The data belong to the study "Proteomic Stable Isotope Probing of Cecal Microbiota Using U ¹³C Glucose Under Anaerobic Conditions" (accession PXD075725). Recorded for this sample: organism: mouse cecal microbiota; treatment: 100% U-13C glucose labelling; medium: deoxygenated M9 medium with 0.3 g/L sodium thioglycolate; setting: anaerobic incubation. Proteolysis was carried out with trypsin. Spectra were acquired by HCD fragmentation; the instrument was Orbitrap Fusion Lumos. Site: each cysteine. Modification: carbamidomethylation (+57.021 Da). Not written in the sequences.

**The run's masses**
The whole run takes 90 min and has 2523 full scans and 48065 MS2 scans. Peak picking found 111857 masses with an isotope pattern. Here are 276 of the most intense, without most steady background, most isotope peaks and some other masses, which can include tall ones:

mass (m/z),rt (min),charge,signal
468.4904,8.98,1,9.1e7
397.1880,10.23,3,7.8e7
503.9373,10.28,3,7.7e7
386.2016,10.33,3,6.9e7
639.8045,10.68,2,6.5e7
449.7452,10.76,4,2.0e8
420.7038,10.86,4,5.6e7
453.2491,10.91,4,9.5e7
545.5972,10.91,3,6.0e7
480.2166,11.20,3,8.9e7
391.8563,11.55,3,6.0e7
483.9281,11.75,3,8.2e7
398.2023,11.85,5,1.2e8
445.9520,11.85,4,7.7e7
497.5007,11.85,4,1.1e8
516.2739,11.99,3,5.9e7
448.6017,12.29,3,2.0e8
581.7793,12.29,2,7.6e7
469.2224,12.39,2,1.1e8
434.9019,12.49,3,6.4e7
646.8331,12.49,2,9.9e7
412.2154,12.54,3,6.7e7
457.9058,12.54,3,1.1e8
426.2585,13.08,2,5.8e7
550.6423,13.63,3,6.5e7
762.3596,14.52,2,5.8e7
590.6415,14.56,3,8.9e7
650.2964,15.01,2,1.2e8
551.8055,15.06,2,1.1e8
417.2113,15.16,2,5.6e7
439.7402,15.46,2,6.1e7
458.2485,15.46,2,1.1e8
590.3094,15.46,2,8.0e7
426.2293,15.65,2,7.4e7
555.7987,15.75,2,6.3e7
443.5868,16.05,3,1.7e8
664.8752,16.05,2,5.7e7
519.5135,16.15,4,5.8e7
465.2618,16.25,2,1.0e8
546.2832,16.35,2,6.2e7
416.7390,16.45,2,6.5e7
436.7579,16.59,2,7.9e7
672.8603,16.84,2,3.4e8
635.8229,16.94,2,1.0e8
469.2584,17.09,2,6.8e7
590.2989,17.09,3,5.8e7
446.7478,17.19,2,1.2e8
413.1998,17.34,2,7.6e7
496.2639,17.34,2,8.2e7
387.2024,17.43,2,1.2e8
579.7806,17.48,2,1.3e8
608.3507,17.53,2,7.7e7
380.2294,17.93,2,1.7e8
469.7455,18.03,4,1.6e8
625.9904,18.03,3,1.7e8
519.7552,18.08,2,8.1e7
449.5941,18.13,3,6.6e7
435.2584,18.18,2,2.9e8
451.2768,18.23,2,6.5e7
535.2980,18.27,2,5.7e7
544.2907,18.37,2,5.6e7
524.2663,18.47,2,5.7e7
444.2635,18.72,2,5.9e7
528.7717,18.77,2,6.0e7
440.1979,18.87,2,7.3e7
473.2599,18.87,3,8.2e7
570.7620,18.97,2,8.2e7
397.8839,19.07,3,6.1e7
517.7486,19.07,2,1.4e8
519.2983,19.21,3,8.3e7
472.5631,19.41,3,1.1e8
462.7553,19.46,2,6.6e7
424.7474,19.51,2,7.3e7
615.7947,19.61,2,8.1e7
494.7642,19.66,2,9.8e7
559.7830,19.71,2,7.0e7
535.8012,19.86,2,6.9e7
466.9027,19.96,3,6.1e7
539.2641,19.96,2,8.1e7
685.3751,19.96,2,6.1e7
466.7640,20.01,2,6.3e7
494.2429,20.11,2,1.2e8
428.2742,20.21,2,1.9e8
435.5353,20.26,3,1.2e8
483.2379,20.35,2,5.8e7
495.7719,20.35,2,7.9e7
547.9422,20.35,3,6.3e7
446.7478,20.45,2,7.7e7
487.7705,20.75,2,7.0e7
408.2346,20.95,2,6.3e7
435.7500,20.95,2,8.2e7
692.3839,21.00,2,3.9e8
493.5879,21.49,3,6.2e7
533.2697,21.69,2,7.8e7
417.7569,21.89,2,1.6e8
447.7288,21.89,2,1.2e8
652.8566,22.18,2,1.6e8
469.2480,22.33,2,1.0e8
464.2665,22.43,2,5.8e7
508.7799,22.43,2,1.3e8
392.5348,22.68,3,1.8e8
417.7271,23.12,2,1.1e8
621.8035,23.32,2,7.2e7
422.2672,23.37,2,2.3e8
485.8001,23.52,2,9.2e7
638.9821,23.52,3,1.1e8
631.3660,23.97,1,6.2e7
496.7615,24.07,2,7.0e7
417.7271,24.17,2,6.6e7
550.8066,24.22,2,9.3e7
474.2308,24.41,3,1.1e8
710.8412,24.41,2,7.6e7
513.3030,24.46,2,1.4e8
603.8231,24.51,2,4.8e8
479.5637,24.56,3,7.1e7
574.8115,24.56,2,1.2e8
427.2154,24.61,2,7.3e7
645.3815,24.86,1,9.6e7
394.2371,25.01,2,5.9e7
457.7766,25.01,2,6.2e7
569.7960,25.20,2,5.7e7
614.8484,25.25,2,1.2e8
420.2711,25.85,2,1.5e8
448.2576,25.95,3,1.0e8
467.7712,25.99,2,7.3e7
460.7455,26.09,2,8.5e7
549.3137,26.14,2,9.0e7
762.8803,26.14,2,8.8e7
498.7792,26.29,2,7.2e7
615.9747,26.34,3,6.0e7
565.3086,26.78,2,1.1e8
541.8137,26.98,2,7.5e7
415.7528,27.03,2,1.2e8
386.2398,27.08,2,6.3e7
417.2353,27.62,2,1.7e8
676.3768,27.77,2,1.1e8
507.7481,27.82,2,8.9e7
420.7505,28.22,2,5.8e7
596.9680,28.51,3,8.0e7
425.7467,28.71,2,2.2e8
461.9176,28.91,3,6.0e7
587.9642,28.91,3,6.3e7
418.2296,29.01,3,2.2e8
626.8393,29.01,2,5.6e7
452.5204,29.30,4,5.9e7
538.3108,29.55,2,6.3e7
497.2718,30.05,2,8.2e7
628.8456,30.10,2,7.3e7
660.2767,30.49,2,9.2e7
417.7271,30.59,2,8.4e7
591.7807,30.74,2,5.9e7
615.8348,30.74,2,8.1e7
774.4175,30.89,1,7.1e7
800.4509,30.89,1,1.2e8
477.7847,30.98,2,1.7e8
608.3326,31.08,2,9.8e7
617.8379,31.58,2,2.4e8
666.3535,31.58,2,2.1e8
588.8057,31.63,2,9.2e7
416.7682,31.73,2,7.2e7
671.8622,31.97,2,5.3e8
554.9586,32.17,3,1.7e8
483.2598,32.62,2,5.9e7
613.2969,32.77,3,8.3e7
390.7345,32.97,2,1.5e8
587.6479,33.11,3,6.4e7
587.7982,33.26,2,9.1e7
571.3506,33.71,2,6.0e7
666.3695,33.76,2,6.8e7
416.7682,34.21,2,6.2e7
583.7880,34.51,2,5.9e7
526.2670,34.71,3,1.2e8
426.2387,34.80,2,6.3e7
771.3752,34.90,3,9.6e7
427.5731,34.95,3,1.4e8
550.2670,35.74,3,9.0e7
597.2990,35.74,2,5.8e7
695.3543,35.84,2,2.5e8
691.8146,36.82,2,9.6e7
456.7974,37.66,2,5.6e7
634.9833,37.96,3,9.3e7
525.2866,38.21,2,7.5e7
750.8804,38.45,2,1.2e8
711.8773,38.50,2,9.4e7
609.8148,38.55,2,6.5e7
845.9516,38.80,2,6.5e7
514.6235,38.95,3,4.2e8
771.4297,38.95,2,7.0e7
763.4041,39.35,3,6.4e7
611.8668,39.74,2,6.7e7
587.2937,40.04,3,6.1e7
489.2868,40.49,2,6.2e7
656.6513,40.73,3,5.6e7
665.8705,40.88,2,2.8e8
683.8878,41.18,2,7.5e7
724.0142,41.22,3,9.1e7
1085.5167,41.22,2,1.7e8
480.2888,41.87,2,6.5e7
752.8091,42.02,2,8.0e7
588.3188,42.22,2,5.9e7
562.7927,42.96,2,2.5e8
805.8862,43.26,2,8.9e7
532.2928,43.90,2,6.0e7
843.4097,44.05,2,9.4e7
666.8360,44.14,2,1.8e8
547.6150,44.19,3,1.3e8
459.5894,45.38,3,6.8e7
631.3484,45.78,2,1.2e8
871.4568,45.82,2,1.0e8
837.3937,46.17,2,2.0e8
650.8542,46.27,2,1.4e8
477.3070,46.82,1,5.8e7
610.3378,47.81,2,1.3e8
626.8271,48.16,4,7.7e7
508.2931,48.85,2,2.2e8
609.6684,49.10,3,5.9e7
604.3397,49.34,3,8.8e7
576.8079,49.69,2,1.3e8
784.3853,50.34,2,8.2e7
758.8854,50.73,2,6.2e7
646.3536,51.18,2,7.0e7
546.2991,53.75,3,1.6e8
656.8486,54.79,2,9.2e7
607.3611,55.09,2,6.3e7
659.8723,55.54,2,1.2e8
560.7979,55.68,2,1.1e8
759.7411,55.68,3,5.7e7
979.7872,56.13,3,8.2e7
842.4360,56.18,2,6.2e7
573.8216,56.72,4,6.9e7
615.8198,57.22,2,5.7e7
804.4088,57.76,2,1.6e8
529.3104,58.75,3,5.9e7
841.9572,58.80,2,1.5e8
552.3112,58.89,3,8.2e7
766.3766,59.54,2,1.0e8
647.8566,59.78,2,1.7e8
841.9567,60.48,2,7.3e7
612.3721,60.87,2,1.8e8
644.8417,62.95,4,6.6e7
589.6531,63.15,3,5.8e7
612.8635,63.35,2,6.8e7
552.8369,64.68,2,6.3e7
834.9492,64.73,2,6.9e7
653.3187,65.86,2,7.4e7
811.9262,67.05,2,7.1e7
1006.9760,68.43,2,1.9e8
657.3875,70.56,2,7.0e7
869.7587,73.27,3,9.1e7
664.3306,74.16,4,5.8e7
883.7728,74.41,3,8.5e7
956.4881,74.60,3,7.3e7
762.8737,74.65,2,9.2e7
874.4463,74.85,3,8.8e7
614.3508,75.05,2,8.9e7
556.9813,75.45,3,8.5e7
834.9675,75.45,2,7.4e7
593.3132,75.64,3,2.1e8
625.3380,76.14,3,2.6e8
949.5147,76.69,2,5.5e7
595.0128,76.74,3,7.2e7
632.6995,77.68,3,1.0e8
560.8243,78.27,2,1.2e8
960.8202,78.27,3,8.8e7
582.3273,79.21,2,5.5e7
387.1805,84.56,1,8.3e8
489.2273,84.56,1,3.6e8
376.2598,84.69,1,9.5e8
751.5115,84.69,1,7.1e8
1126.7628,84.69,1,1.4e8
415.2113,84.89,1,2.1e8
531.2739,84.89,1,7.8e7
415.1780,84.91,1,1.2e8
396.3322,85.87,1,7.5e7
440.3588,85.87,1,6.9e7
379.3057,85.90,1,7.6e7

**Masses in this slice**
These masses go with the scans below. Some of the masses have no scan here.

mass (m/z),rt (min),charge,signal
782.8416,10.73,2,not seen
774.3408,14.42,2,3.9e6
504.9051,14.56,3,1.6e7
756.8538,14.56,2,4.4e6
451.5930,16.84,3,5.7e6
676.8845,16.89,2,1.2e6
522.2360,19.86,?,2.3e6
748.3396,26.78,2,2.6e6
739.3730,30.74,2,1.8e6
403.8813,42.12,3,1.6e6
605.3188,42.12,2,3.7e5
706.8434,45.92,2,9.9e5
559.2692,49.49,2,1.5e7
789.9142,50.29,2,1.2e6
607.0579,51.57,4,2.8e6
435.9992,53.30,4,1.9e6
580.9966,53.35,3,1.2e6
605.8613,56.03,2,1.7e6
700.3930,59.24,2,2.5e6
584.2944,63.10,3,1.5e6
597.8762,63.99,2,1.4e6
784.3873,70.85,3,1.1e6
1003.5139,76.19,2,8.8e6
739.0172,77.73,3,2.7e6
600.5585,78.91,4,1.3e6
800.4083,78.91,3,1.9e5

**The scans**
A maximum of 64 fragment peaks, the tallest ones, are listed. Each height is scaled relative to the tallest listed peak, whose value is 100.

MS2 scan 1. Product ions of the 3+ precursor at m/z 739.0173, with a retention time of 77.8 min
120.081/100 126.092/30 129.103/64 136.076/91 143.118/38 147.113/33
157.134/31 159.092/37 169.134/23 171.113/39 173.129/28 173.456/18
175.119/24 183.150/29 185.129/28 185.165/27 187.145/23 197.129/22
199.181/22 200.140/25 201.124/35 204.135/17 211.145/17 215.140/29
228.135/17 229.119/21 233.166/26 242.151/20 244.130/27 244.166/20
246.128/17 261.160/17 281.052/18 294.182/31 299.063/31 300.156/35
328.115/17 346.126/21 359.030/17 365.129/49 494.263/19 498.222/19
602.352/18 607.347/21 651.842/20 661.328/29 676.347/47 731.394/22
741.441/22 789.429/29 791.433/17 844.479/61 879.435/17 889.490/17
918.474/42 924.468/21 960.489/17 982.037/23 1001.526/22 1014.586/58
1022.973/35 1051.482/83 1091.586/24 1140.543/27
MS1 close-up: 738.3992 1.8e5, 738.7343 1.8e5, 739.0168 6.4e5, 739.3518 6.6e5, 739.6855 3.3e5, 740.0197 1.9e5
Peaks accounted for: 120.08 F immonium, 1051.48 y18^2+, 129.10 y1-18, 171.11 b2, 143.12 a2, 159.09 W immonium, 1022.97 y17^2+, 147.11 y1, 294.18 y2, 1140.54 y9, 200.14 a3, 924.47 y7, 607.35 y5, 494.26 y4, 228.14 b3, 879.44 y14^2+
Sequence: LGGDDFDQKVTDWMIAEFK
Assignment confidence: near certain
Runners-up: none

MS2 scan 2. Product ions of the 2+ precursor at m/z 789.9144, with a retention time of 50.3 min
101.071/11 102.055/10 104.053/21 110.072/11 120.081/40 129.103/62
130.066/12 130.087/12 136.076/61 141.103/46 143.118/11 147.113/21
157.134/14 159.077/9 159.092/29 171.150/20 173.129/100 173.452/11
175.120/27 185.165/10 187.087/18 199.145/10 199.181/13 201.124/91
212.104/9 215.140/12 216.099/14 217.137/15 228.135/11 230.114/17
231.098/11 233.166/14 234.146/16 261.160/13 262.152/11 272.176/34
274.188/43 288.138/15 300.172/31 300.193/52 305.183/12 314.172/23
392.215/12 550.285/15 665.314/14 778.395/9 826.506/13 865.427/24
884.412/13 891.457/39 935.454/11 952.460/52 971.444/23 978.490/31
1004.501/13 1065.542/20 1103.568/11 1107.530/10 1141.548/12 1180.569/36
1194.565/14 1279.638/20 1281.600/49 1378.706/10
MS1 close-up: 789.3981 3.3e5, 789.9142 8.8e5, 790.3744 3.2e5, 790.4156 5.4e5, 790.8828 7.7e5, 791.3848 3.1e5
Peaks accounted for: 173.13 a2, 201.12 b2, 129.10 y1-18, 952.46 y10, 300.19 b3, 1180.57 y12, 865.43 y9, 314.17 int VVD, 147.11 y1, 1065.54 y11, 1279.64 y13, 230.11 int ASA, 234.15 y2, 550.29 y6, 665.31 y7, 392.22 y4, 130.09 y1-17, 305.18 y3, 1378.71 y14, 212.10 int ASA-18, 778.40 y8
Sequence: TVVVDLSSLDSASASK
Assignment confidence: near certain
Runners-up: none

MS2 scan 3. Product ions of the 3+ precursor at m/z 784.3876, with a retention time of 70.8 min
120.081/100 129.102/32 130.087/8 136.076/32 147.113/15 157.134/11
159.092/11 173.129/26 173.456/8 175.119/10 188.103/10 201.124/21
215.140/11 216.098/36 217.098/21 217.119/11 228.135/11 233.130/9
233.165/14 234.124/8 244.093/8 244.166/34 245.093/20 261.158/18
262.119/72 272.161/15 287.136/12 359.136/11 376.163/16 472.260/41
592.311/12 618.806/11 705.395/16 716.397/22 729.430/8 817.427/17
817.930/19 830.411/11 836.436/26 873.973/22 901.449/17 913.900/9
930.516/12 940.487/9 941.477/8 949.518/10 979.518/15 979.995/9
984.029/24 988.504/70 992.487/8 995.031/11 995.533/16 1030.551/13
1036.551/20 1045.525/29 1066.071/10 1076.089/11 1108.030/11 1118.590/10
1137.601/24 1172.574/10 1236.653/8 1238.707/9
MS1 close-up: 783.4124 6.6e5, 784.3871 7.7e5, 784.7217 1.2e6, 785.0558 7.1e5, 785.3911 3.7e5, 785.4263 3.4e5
Peaks accounted for: 120.08 F immonium, 262.12 b2, 988.50 y17^2+, 472.26 int IMLN, 244.17 y2, 129.10 y1-18, 136.08 Y immonium, 1045.53 y18^2+, 173.13 int VT-28, 836.44 y7, 1137.60 y10, 201.12 int VT, 1036.55 y9, 245.09 b2-17, 705.40 y6, 376.16 b3, 147.11 y1, 592.31 y5, 359.14 b3-17, 228.14 int QV, 949.52 y8, 980.00 y17-17^2+, 234.12 a2, 130.09 y1-17
Sequence: FNNPYVDHQVTSIMLNSFPK
Assignment confidence: near certain
Runners-up: none

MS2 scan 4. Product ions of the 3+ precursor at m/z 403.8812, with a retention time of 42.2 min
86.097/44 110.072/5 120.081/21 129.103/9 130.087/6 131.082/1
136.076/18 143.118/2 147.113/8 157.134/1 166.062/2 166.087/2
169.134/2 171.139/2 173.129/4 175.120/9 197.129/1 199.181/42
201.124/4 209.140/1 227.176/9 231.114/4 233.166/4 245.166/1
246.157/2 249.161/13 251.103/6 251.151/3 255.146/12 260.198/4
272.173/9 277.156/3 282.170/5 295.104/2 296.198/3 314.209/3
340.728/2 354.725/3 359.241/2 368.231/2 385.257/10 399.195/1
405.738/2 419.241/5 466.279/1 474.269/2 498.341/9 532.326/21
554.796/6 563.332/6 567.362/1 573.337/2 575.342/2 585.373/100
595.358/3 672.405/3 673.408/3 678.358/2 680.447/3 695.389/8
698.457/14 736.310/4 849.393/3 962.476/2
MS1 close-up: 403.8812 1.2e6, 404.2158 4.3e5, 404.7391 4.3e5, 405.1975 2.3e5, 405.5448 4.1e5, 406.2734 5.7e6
Peaks accounted for: 86.10 L/I immonium, 120.08 F immonium, 129.10 y1-18, 147.11 y1, 130.09 y1-17, 554.80 y9^2+, 260.20 y2, 131.08 a2
Sequence: TGDRFMELLK
Assignment confidence: very likely
Runners-up: none

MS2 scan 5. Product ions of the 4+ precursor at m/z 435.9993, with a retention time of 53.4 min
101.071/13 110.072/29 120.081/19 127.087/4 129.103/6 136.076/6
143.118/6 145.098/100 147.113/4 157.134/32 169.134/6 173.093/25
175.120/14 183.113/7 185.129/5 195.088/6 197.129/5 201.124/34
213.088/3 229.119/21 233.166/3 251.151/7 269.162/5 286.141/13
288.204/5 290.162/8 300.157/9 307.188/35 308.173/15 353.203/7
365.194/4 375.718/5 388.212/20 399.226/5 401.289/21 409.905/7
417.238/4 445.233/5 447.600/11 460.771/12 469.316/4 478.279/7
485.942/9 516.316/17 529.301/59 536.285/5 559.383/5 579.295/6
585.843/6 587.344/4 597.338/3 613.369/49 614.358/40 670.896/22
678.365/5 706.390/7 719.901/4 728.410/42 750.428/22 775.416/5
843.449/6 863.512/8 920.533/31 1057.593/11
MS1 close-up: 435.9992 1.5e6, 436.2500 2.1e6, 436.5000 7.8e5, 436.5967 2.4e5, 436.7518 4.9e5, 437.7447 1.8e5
Peaks accounted for: 145.10 a2, 529.30 y9^2+, 613.37 y5, 728.41 y13^2+, 614.36 y11^2+, 307.19 y5^2+, 201.12 int ID-28, 157.13 int AI-28, 920.53 y8, 110.07 H immonium, 173.09 b2, 670.90 y12^2+, 750.43 y6, 229.12 int ID, 401.29 y3, 516.32 y4, 308.17 int GIH, 175.12 y1, 286.14 int DLG, 460.77 y8^2+, 447.60 y12^3+, 1057.59 y9, 485.94 y13^3+, 300.16 int AID, 863.51 y7, 251.15 int IH, 409.91 y11^3+, 353.20 y9^3+, 585.84 y10^2+, 195.09 int HG, 185.13 int AI, 375.72 y6^2+, 445.23 int HGLH, 399.23 int IDLG, 288.20 y2, 719.90 y13-17^2+, 365.19 int GIHG, 213.09 int PD
Sequence: TAIDLGIHGLHPDLIR
Assignment confidence: near certain
Runners-up: none

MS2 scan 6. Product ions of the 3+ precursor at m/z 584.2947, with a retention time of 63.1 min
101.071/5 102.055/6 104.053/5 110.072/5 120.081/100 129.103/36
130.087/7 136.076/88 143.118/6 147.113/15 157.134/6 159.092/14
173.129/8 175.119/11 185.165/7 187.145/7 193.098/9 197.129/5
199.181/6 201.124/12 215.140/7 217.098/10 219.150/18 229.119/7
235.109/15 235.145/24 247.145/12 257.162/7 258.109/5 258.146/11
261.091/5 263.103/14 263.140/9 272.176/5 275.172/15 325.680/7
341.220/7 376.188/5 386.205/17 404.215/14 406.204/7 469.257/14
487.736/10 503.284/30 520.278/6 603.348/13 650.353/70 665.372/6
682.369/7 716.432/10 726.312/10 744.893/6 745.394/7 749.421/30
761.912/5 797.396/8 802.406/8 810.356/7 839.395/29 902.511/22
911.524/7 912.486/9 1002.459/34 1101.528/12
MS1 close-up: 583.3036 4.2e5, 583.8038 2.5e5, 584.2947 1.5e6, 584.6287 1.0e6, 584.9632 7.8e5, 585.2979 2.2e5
Peaks accounted for: 120.08 F immonium, 136.08 Y immonium, 650.35 y5, 129.10 y1-18, 1002.46 b8, 749.42 y6, 503.28 y4, 839.40 b7, 235.15 int YV-28, 219.15 int VF-28, 386.21 y3-18, 235.11 a2, 275.17 y2, 147.11 y1, 404.22 y3, 263.10 b2, 247.15 int VF, 201.12 int DI-28, 1101.53 b9, 258.15 y2-17, 726.31 b6, 263.14 int YV, 912.49 y7, 802.41 y13^2+, 257.16 y2-18, 229.12 int DI, 325.68 y5^2+, 745.39 y12^2+ M+1, 130.09 y1-17, 744.89 y12^2+, 102.06 E immonium, 520.28 int YKDI, 258.11 int EQ, 101.07 Q immonium, 376.19 int FVE
Sequence: FDGYKDIYVFVEQK
Assignment confidence: near certain
Runners-up: none

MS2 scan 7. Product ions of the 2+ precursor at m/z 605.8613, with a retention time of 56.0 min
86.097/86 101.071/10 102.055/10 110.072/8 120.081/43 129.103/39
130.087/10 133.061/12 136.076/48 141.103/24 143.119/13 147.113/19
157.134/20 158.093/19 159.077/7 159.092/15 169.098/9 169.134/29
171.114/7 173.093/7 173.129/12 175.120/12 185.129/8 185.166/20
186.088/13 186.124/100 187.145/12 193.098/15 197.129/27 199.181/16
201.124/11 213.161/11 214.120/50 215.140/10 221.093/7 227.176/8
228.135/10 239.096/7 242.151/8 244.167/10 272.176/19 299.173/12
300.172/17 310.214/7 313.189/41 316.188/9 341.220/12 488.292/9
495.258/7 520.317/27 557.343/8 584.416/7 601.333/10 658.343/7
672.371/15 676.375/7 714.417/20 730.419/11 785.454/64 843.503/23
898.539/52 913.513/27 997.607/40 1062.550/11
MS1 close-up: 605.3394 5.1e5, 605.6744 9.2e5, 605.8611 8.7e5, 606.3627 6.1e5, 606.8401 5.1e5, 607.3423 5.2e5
Peaks accounted for: 186.12 a2, 86.10 L/I immonium, 785.45 y7, 898.54 y8, 214.12 b2, 313.19 b3, 997.61 y9, 714.42 y6, 201.12 y2-18, 601.33 y5, 102.06 E immonium, 316.19 y3
Sequence: NVVLALREPSL
Assignment confidence: likely
Runners-up: NVLVALREPSL - long shot
The peaks leave doubt about the order of one residue pair.

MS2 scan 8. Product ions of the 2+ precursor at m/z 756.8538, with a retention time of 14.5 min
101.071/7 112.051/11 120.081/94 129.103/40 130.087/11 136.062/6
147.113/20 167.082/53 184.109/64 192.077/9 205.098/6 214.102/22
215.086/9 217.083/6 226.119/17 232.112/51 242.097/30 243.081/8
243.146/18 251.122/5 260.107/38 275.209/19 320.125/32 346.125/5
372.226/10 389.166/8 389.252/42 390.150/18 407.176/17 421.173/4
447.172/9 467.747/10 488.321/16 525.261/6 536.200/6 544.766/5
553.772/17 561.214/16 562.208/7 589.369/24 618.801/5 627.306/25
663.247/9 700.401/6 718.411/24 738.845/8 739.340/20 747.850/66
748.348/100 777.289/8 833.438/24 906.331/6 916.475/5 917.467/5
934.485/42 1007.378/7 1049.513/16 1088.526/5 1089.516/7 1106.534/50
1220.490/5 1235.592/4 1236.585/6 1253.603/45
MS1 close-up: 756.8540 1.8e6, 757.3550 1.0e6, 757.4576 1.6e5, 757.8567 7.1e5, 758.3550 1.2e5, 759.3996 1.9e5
Peaks accounted for: 748.35 p-17^2+, 120.08 F immonium, 747.85 p-18^2+, 232.11 a2, 1106.53 y10, 1253.60 y11, 389.25 y3, 934.49 y8, 129.10 y1-18, 260.11 b2, 320.13 int FGD, 242.10 b2-18, 627.31 y11^2+, 589.37 y5, 833.44 y7, 718.41 y6, 147.11 y1, 275.21 y2, 243.15 int NK, 390.15 b3-17, 407.18 b3, 553.77 y10^2+, 561.21 b5-18, 1049.51 y9, 488.32 y4, 130.09 y1-17, 372.23 y3-17, 467.75 y8^2+, 663.25 b6-17, 447.17 b4-17, 777.29 b7-18, 389.17 b3-18, 243.08 b2-17, 1007.38 b9-18, 1089.52 y10-17, 101.07 a1, 525.26 y9^2+, 1236.59 y11-17, 205.10 int FG, 700.40 y6-18, 906.33 b8-18, 217.08 int DT, 917.47 y8-17, 544.77 y10-18^2+, 1220.49 b11-18, 1088.53 y10-18, 916.48 y8-18, 346.13 int TDE, 421.17 int FGDT, 1235.59 y11-18
Sequence: QMFGDTDETVNKK
Assignment confidence: near certain
Runners-up: none

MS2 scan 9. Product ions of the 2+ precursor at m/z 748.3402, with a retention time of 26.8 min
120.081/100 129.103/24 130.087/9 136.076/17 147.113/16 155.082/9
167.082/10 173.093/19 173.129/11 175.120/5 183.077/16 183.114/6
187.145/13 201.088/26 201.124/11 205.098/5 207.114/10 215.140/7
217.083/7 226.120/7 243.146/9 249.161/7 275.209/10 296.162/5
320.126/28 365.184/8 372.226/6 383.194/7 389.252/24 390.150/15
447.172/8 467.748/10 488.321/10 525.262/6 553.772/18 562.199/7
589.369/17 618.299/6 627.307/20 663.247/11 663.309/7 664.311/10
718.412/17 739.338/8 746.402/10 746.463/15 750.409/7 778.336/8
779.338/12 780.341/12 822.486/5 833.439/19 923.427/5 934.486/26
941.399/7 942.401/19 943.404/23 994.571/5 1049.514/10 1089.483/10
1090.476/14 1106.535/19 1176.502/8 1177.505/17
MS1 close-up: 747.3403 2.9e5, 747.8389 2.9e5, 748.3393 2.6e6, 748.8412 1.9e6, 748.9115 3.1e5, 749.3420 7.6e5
Compared with scan 8, the neutral mass is about 17.03 Da lighter. Recurring here: that scan's y7, y8, y8^2+, y9, y9^2+, y10, y10^2+ and y11^2+. Shifted by that mass: scan 8's b3 to 390.15.
Peaks accounted for: 120.08 F immonium, 320.13 int FGD, 934.49 y8, 129.10 y1-18, 389.25 y3, 627.31 y11^2+, 1106.54 y10, 833.44 y7, 553.77 y10^2+, 718.41 y6, 589.37 y5, 147.11 y1, 390.15 b3, 173.13 int TV-28, 201.12 int TV, 663.25 b6, 275.21 y2, 488.32 y4, 1049.51 y9, 467.75 y8^2+, 243.15 int NK, 130.09 y1-17, 739.34 p-18^2+, 447.17 b4, 217.08 int DT, 562.20 b5, 183.11 int TV-18, 372.23 y3-17, 618.30 y11-18^2+, 525.26 y9^2+, 205.10 int FG
Sequence: [Gln->pyro-Glu]-QMFGDTDETVNKK
Assignment confidence: near certain
Runners-up: none

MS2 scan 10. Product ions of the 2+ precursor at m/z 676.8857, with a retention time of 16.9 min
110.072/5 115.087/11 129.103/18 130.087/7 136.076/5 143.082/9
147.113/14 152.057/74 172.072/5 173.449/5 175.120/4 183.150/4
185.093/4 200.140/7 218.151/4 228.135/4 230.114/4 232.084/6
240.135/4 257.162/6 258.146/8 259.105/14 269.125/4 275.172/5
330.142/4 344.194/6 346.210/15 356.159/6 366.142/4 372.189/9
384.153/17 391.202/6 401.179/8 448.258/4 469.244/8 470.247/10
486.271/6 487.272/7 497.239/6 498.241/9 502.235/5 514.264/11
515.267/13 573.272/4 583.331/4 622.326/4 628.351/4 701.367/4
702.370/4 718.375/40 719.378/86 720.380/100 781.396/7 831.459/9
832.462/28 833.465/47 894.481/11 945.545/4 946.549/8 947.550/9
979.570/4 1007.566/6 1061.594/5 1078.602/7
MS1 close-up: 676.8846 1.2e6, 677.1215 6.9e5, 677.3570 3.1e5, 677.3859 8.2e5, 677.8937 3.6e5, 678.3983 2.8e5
Peaks accounted for: 129.10 y1-18, 346.21 y3, 147.11 y1, 894.48 b8, 258.15 y2-17, 781.40 b7, 130.09 y1-17, 1078.60 b10, 1007.57 b9, 391.20 b7^2+, 257.16 y2-18, 275.17 y2, 979.57 a9
Sequence: GDRPQNLIIAQK
Assignment confidence: very likely
Runners-up: none

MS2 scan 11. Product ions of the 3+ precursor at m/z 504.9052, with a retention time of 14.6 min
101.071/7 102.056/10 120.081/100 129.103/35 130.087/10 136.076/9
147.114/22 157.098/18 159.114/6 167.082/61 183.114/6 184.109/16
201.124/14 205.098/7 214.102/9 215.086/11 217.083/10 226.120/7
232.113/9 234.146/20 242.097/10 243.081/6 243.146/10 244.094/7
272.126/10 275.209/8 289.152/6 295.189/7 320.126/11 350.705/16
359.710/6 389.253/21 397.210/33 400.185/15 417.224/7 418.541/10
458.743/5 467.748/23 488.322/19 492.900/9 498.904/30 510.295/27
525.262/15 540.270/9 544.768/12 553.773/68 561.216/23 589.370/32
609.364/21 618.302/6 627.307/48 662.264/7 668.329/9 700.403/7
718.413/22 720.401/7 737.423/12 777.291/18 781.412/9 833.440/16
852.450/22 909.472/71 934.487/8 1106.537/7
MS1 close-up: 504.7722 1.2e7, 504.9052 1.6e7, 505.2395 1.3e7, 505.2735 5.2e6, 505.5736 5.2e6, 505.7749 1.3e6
Same neutral mass as scan 8, at another charge and at about the same time. Recurring here: that scan's y6, y7, y8, y8^2+, y9^2+, y10, y10^2+ and y11^2+.
Peaks accounted for: 120.08 F immonium, 553.77 y10^2+, 627.31 y11^2+, 129.10 y1-18, 589.37 y5, 498.90 p-18^3+, 467.75 y8^2+, 561.22 b5-18, 147.11 y1, 718.41 y6, 389.25 y3, 488.32 y4, 777.29 b7-18, 833.44 y7, 350.71 y6-18^2+, 525.26 y9^2+, 201.12 int TV, 544.77 y10-18^2+, 320.13 int FGD, 130.09 y1-17, 217.08 int DT, 102.06 E immonium, 418.54 y11^3+, 242.10 b2-18, 243.15 int NK, 232.11 a2, 275.21 y2, 934.49 y8, 295.19 y5^2+, 101.07 a1, 700.40 y6-18, 205.10 int FG, 1106.54 y10, 662.26 b6-18, 417.22 y7^2+, 183.11 int TV-18, 359.71 y6^2+, 618.30 y11-18^2+, 243.08 b2-17, 458.74 y8-18^2+
Sequence: QMFGDTDETVNKK
Assignment confidence: near certain
Runners-up: none

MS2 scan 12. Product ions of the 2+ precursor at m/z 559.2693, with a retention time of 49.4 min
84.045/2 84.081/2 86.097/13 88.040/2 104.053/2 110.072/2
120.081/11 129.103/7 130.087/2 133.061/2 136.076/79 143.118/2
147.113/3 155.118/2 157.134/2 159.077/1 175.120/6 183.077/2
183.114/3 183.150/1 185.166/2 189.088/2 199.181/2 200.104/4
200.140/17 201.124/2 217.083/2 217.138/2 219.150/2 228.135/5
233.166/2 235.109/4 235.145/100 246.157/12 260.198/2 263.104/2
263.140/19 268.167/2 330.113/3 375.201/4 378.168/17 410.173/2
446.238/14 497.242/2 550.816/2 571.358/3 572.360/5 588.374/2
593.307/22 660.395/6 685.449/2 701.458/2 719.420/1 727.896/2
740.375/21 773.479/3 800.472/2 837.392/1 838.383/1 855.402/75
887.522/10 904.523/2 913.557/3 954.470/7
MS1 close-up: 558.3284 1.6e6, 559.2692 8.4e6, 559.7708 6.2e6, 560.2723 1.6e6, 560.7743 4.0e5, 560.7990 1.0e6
Peaks accounted for: 235.15 a2, 136.08 Y immonium, 855.40 y7, 593.31 y5, 740.38 y6, 263.14 b2, 378.17 b3, 446.24 y4, 246.16 y2, 120.08 F immonium, 954.47 y8, 175.12 y1, 235.11 int DF-28, 375.20 y3, 410.17 int DFF, 263.10 int DF, 88.04 D immonium, 84.05 E-18 immonium, 837.39 y7-18, 838.38 y7-17
Sequence: YVDFFAEAR
Assignment confidence: near certain
Runners-up: none

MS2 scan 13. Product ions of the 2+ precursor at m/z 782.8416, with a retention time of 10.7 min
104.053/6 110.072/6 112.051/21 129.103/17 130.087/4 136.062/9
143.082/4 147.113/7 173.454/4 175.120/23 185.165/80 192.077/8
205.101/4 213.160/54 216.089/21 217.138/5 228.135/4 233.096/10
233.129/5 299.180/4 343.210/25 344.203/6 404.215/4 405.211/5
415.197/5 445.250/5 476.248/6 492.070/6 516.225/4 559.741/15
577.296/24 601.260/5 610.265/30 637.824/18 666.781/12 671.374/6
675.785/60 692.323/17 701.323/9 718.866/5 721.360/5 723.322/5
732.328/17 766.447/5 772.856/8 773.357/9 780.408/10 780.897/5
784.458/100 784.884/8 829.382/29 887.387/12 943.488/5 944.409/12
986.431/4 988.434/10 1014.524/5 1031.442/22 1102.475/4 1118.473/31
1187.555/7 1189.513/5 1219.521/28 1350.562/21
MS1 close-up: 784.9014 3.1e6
Peaks accounted for: 343.21 y3, 175.12 y1, 887.39 y9, 988.43 y10, 701.32 y7, 104.05 M immonium, 1189.51 y12, 228.14 b3, 1102.48 y11
Sequence: IGGM[Oxidation]SNTGEGGEDPAR as its M+1 isotope
Assignment confidence: very likely
Runners-up: none

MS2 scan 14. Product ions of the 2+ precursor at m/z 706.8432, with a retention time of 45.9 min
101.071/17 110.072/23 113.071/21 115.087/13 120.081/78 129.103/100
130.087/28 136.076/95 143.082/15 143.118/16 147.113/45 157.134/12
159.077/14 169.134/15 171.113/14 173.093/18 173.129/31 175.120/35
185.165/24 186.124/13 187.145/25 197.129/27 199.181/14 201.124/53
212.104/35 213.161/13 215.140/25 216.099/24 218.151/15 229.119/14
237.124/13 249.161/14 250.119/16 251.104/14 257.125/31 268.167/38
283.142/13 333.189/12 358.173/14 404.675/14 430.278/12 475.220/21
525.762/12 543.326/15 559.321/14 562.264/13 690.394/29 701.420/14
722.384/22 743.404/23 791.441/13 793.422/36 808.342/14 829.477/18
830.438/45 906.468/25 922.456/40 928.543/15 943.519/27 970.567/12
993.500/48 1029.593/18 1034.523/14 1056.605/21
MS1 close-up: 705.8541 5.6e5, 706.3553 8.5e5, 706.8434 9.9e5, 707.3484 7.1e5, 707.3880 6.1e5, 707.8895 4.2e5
Peaks accounted for: 136.08 Y immonium, 993.50 y9, 922.46 y8, 793.42 y7, 175.12 y1, 257.13 b3, 722.38 y6, 143.08 b2, 559.32 y5, 115.09 a2, 430.28 y4
Sequence: AANYAEAYEALAR
Assignment confidence: near certain
Runners-up: none

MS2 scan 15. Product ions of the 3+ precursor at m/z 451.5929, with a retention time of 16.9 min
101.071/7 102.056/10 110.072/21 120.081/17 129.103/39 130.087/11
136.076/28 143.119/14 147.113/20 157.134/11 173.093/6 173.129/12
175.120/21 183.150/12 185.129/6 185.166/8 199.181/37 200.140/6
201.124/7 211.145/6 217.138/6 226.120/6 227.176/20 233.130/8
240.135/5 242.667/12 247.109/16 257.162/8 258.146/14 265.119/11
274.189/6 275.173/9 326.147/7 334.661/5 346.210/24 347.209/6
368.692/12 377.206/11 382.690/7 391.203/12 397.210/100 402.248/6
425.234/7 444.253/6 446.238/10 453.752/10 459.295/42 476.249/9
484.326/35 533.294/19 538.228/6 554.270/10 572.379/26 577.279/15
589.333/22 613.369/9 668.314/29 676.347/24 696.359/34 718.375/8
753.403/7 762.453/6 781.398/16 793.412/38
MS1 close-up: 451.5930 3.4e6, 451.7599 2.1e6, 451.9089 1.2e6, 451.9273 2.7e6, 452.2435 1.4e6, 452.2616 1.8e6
Same neutral mass as scan 10, in a different charge state and at about the same time. The peaks in common include scan 10's b7, b7^2+, y1, y2 and y3.
Peaks accounted for: 459.30 y4, 129.10 y1-18, 668.31 b6, 572.38 y5, 346.21 y3, 147.11 y1, 781.40 b7, 258.15 y2-17, 391.20 b7^2+, 130.09 y1-17, 554.27 b5, 275.17 y2, 257.16 y2-18, 101.07 Q immonium, 326.15 b6-17^2+, 753.40 a7, 382.69 b7-17^2+, 334.66 b6^2+
Sequence: GDRPQNLIIAQK
Assignment confidence: near certain
Runners-up: none

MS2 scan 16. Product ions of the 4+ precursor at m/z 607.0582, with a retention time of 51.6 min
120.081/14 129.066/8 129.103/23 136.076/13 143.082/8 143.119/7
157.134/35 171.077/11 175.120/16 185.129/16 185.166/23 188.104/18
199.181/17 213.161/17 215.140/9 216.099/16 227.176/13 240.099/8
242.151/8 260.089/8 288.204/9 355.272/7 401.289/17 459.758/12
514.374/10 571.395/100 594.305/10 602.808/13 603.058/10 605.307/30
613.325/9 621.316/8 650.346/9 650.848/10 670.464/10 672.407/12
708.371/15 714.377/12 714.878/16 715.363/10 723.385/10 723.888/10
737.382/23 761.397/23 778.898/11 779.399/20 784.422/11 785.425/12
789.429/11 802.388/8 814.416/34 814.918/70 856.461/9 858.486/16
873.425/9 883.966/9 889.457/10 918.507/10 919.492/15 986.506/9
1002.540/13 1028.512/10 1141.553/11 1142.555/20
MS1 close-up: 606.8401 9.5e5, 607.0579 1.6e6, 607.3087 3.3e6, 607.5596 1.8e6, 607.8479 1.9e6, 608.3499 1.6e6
Peaks accounted for: 737.38 y21^3+, 129.10 y1-18, 188.10 a2, 858.49 y7, 216.10 b2, 919.49 y17^2+, 708.37 y20^3+, 602.81 p-17^4+, 672.41 y6, 603.06 p-17^4+ M+1, 613.33 y17^3+, 883.97 y16^2+
Sequence: NTSGDIASGIKAEDHAWAIVNQK
Assignment confidence: very likely
Runners-up: none

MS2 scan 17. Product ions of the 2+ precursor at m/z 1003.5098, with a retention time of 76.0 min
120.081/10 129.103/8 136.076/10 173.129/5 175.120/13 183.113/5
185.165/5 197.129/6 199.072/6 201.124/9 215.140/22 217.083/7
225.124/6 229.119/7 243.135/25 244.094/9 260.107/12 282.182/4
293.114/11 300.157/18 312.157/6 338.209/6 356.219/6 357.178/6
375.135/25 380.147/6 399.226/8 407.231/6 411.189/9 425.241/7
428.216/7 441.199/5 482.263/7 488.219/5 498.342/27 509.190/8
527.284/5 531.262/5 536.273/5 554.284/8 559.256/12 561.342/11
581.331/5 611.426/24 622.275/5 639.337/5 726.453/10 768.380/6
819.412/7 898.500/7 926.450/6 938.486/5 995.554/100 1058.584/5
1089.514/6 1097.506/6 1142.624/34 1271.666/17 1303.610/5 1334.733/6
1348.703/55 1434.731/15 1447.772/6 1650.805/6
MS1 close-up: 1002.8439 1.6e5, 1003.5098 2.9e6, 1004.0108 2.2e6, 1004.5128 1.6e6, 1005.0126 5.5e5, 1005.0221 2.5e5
Peaks accounted for: 1348.70 y12, 375.14 b3, 559.26 b5, 260.11 b2, 136.08 Y immonium, 129.10 y1-18, 768.38 y6, 1447.77 y13, 488.22 b4, 639.34 y5, 938.49 y8, 531.26 a5
Sequence: MQDLAVPALEAVETDYIK
Assignment confidence: very likely
Runners-up: none

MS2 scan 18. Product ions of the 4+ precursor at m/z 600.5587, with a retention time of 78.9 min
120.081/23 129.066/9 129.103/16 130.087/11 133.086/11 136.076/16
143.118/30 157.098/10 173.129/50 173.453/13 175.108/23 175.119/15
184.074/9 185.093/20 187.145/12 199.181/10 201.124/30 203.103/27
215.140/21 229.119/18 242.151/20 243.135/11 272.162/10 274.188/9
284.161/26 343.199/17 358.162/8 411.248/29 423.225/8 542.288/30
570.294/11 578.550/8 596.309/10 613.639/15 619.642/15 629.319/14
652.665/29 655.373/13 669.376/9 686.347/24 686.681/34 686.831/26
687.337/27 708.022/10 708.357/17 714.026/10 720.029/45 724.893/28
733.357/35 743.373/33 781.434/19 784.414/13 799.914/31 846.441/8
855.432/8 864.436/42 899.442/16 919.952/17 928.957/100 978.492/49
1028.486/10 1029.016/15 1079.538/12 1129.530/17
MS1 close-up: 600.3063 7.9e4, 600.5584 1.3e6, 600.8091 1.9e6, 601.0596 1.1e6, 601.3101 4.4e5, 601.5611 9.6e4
Peaks accounted for: 928.96 y15^2+, 173.13 int TV-28, 978.49 y16^2+, 720.03 y18^3+, 864.44 y14^2+, 686.68 y17^3+ M+1, 743.37 y12^2+, 799.91 y13^2+, 201.12 int TV, 542.29 y4, 652.67 y16^3+, 411.25 y3, 687.34 y11^2+ M+1, 203.10 int TT, 686.83 y11^2+, 686.35 y17^3+, 175.11 int TT-28, 215.14 int IT, 185.09 int TT-18, 242.15 b3, 229.12 int VE, 1129.53 y9, 343.20 b4, 919.95 y15-18^2+, 899.44 y7, 1029.02 y17^2+, 175.12 y1, 619.64 y15^3+, 629.32 y10^2+, 784.41 y6, 655.37 y5, 1079.54 y18^2+, 187.15 int IT-28, 243.14 int EL, 596.31 p-17^4+, 1028.49 y8, 272.16 int GIT, 274.19 y2, 129.07 b2, 358.16 int VEE, 855.43 y14-18^2+
Sequence: AGITTVEELIDKTEDELMHVR
Assignment confidence: near certain
Runners-up: none

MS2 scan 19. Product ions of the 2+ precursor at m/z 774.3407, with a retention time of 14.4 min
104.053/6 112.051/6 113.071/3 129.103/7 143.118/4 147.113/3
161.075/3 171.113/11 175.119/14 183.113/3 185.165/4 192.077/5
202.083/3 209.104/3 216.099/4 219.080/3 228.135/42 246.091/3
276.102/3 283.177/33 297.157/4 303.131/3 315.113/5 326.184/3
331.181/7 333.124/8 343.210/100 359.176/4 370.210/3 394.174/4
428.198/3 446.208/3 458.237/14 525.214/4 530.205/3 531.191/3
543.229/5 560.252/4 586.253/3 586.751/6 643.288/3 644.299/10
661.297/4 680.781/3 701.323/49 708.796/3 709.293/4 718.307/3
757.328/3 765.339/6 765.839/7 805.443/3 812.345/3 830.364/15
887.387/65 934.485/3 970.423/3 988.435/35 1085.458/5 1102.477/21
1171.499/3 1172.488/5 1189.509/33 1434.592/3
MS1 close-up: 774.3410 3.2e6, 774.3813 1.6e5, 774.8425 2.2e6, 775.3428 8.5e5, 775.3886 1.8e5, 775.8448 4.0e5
Peaks accounted for: 343.21 y3, 887.39 y9, 701.32 y7, 228.14 b3, 988.44 y10, 1189.51 y12, 1102.48 y11, 830.36 y8, 175.12 y1, 458.24 y4, 171.11 b2, 644.30 y6, 333.12 int MSN, 765.84 p-18^2+ M+1, 331.18 a4, 104.05 M immonium, 586.75 y12-17^2+, 765.34 p-18^2+, 543.23 b6-17, 1172.49 y12-17, 1085.46 y11-17, 315.11 int MSN-18, 560.25 b6, 709.29 y15-17^2+, 359.18 b4, 216.10 int NT, 143.12 a2, 661.30 b7, 970.42 y10-18, 326.18 y3-17, 680.78 y14-17^2+, 202.08 int SN, 1171.50 y12-18, 428.20 b5-18, 1434.59 y15, 708.80 y15-18^2+, 586.25 y12-18^2+, 246.09 int GGM, 303.13 int SNT, 276.10 int GMS, 643.29 b7-18, 446.21 b5, 219.08 int MS
Sequence: IGGMSNTGEGGEDPAR
Assignment confidence: near certain
Runners-up: none

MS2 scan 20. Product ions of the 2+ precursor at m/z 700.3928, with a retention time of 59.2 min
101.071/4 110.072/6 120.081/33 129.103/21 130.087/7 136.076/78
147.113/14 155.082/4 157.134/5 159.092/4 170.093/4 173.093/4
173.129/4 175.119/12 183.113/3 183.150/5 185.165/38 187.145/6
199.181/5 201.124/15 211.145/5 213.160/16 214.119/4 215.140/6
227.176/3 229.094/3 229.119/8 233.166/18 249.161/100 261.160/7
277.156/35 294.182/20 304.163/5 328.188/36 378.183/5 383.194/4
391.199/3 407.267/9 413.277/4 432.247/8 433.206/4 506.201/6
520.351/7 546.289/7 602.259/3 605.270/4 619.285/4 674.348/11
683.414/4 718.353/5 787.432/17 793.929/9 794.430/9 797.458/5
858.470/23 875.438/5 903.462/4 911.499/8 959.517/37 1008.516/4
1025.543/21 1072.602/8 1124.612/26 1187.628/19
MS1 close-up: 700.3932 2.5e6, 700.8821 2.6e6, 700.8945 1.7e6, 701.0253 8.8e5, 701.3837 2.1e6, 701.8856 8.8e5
Peaks accounted for: 185.17 a2, 959.52 y8, 328.19 b3, 858.47 y7, 1187.63 y10, 787.43 y6, 213.16 b2, 175.12 y1, 674.35 y5, 1072.60 y9, 546.29 y4, 304.16 y2, 433.21 y3, 101.07 Q immonium
Sequence: VLDITALQLEER
Assignment confidence: near certain
Runners-up: none
Another precursor seems to contribute: YIVNNNYLIFK [z=2] - 147.11 y1, 277.16 b2, 294.18 y2, 407.27 y3, 520.35 y4, 683.41 y5, 718.35 b6, 797.46 y6, 911.50 y7, 1025.54 y8, 1124.61 y9

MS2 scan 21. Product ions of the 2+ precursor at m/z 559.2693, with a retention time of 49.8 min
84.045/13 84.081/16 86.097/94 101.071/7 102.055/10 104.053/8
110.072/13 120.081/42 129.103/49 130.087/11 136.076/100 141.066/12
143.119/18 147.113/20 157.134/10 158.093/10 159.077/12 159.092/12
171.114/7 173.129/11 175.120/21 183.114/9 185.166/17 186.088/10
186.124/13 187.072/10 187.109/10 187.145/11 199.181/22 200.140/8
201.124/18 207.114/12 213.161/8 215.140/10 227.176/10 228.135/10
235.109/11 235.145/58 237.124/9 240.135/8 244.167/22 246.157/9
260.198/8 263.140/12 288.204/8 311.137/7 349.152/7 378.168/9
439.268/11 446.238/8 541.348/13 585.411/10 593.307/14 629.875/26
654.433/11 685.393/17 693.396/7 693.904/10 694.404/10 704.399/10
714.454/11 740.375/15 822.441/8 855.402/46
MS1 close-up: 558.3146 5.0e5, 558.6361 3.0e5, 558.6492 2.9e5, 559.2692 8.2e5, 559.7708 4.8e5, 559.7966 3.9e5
Same precursor as scan 12 and at about the same time. The peaks in common include that scan's b2, b3, y1, y2, y4, y5, y6 and y7.
Peaks accounted for: 136.08 Y immonium, 235.15 a2, 855.40 y7, 120.08 F immonium, 175.12 y1, 740.38 y6, 593.31 y5, 84.05 E-18 immonium, 263.14 b2, 158.09 y1-17, 102.06 E immonium, 378.17 b3, 246.16 y2, 446.24 y4
Sequence: YVDFFAEAR
Assignment confidence: near certain
Runners-up: none

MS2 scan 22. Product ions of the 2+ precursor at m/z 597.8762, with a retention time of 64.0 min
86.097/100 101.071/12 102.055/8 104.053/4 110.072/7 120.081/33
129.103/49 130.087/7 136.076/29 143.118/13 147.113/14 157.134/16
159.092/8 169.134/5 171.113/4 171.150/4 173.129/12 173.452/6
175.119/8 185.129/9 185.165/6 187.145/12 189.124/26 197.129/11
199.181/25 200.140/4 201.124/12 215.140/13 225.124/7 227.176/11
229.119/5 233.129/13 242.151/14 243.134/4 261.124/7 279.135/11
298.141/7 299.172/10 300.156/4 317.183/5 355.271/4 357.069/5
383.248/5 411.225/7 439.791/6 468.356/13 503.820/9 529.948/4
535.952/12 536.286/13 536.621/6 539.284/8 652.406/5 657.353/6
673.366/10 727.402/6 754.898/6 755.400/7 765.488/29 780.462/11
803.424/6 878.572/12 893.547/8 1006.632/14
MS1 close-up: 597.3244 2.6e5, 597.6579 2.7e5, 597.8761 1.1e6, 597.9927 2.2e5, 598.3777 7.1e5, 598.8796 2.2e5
Peaks accounted for: 86.10 L/I immonium, 765.49 b7, 189.12 y2, 199.18 a2, 1006.63 b9, 468.36 b4, 101.07 Q immonium, 878.57 b8, 227.18 b2, 299.17 y3-18, 503.82 b9^2+, 539.28 int PAEIQ, 102.06 E immonium, 411.23 int LPAE, 298.14 int PAE, 439.79 b8^2+, 727.40 y7, 317.18 y3, 383.25 b7^2+, 171.11 y2-18, 300.16 y3-17, 355.27 b3
Sequence: LLKLPAEIQLG
Assignment confidence: near certain
Runners-up: none

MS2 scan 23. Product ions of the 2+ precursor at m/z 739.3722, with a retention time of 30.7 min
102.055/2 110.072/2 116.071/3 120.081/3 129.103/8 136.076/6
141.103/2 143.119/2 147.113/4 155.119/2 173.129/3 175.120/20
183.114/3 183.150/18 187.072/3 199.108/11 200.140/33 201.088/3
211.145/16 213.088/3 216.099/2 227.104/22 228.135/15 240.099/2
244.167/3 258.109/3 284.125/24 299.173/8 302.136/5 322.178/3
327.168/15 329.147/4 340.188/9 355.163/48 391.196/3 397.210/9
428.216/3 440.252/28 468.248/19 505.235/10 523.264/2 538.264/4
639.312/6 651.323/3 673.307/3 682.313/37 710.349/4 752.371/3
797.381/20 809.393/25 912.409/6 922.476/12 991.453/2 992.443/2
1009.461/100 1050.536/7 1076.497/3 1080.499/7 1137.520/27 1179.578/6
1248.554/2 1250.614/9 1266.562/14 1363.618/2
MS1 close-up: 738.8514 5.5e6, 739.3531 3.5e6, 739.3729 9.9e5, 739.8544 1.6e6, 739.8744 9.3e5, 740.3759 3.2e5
Peaks accounted for: 200.14 a2, 809.39 y7, 175.12 y1, 228.14 b2, 922.48 y8, 1250.61 y11, 299.17 b3, 1050.54 y9, 136.08 Y immonium, 1179.58 y10, 329.15 int AEQ, 538.26 b5-18, 752.37 y6, 651.32 y5, 428.22 b4, 523.26 y4, 102.06 E immonium
Sequence: NIAEQLGTQNYAR
Assignment confidence: near certain
Runners-up: none
Another precursor seems to contribute: LPEGAPDSATFTDR [z=2] - 211.15 b2, 340.19 b3, 391.20 y3, 397.21 b4, 468.25 b5, 639.31 y5, 710.35 y6, 797.38 y7, 912.41 y8, 1009.46 y9, 1080.50 y10, 1137.52 y11, 1266.56 y12, 1363.62 y13

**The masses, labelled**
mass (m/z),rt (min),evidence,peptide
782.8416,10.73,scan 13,IGGM[Oxidation]SNTGEGGEDPAR as its M+1 isotope
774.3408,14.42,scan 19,IGGMSNTGEGGEDPAR
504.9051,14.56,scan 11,QMFGDTDETVNKK
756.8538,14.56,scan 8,QMFGDTDETVNKK
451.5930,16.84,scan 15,GDRPQNLIIAQK
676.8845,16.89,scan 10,GDRPQNLIIAQK
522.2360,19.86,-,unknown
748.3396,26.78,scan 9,[Gln->pyro-Glu]-QMFGDTDETVNKK
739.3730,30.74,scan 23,NIAEQLGTQNYAR
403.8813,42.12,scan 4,TGDRFMELLK
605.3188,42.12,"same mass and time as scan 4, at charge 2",TGDRFMELLK
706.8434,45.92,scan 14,AANYAEAYEALAR
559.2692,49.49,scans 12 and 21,YVDFFAEAR
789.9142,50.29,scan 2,TVVVDLSSLDSASASK
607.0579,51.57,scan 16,NTSGDIASGIKAEDHAWAIVNQK
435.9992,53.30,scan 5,TAIDLGIHGLHPDLIR
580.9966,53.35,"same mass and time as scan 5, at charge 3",TAIDLGIHGLHPDLIR
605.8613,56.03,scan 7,NVVLALREPSL (uncertain)
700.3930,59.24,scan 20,VLDITALQLEER
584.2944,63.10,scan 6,FDGYKDIYVFVEQK
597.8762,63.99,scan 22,LLKLPAEIQLG
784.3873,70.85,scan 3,FNNPYVDHQVTSIMLNSFPK
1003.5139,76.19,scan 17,MQDLAVPALEAVETDYIK
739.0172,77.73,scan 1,LGGDDFDQKVTDWMIAEFK
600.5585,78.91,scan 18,AGITTVEELIDKTEDELMHVR
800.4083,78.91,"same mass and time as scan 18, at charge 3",AGITTVEELIDKTEDELMHVR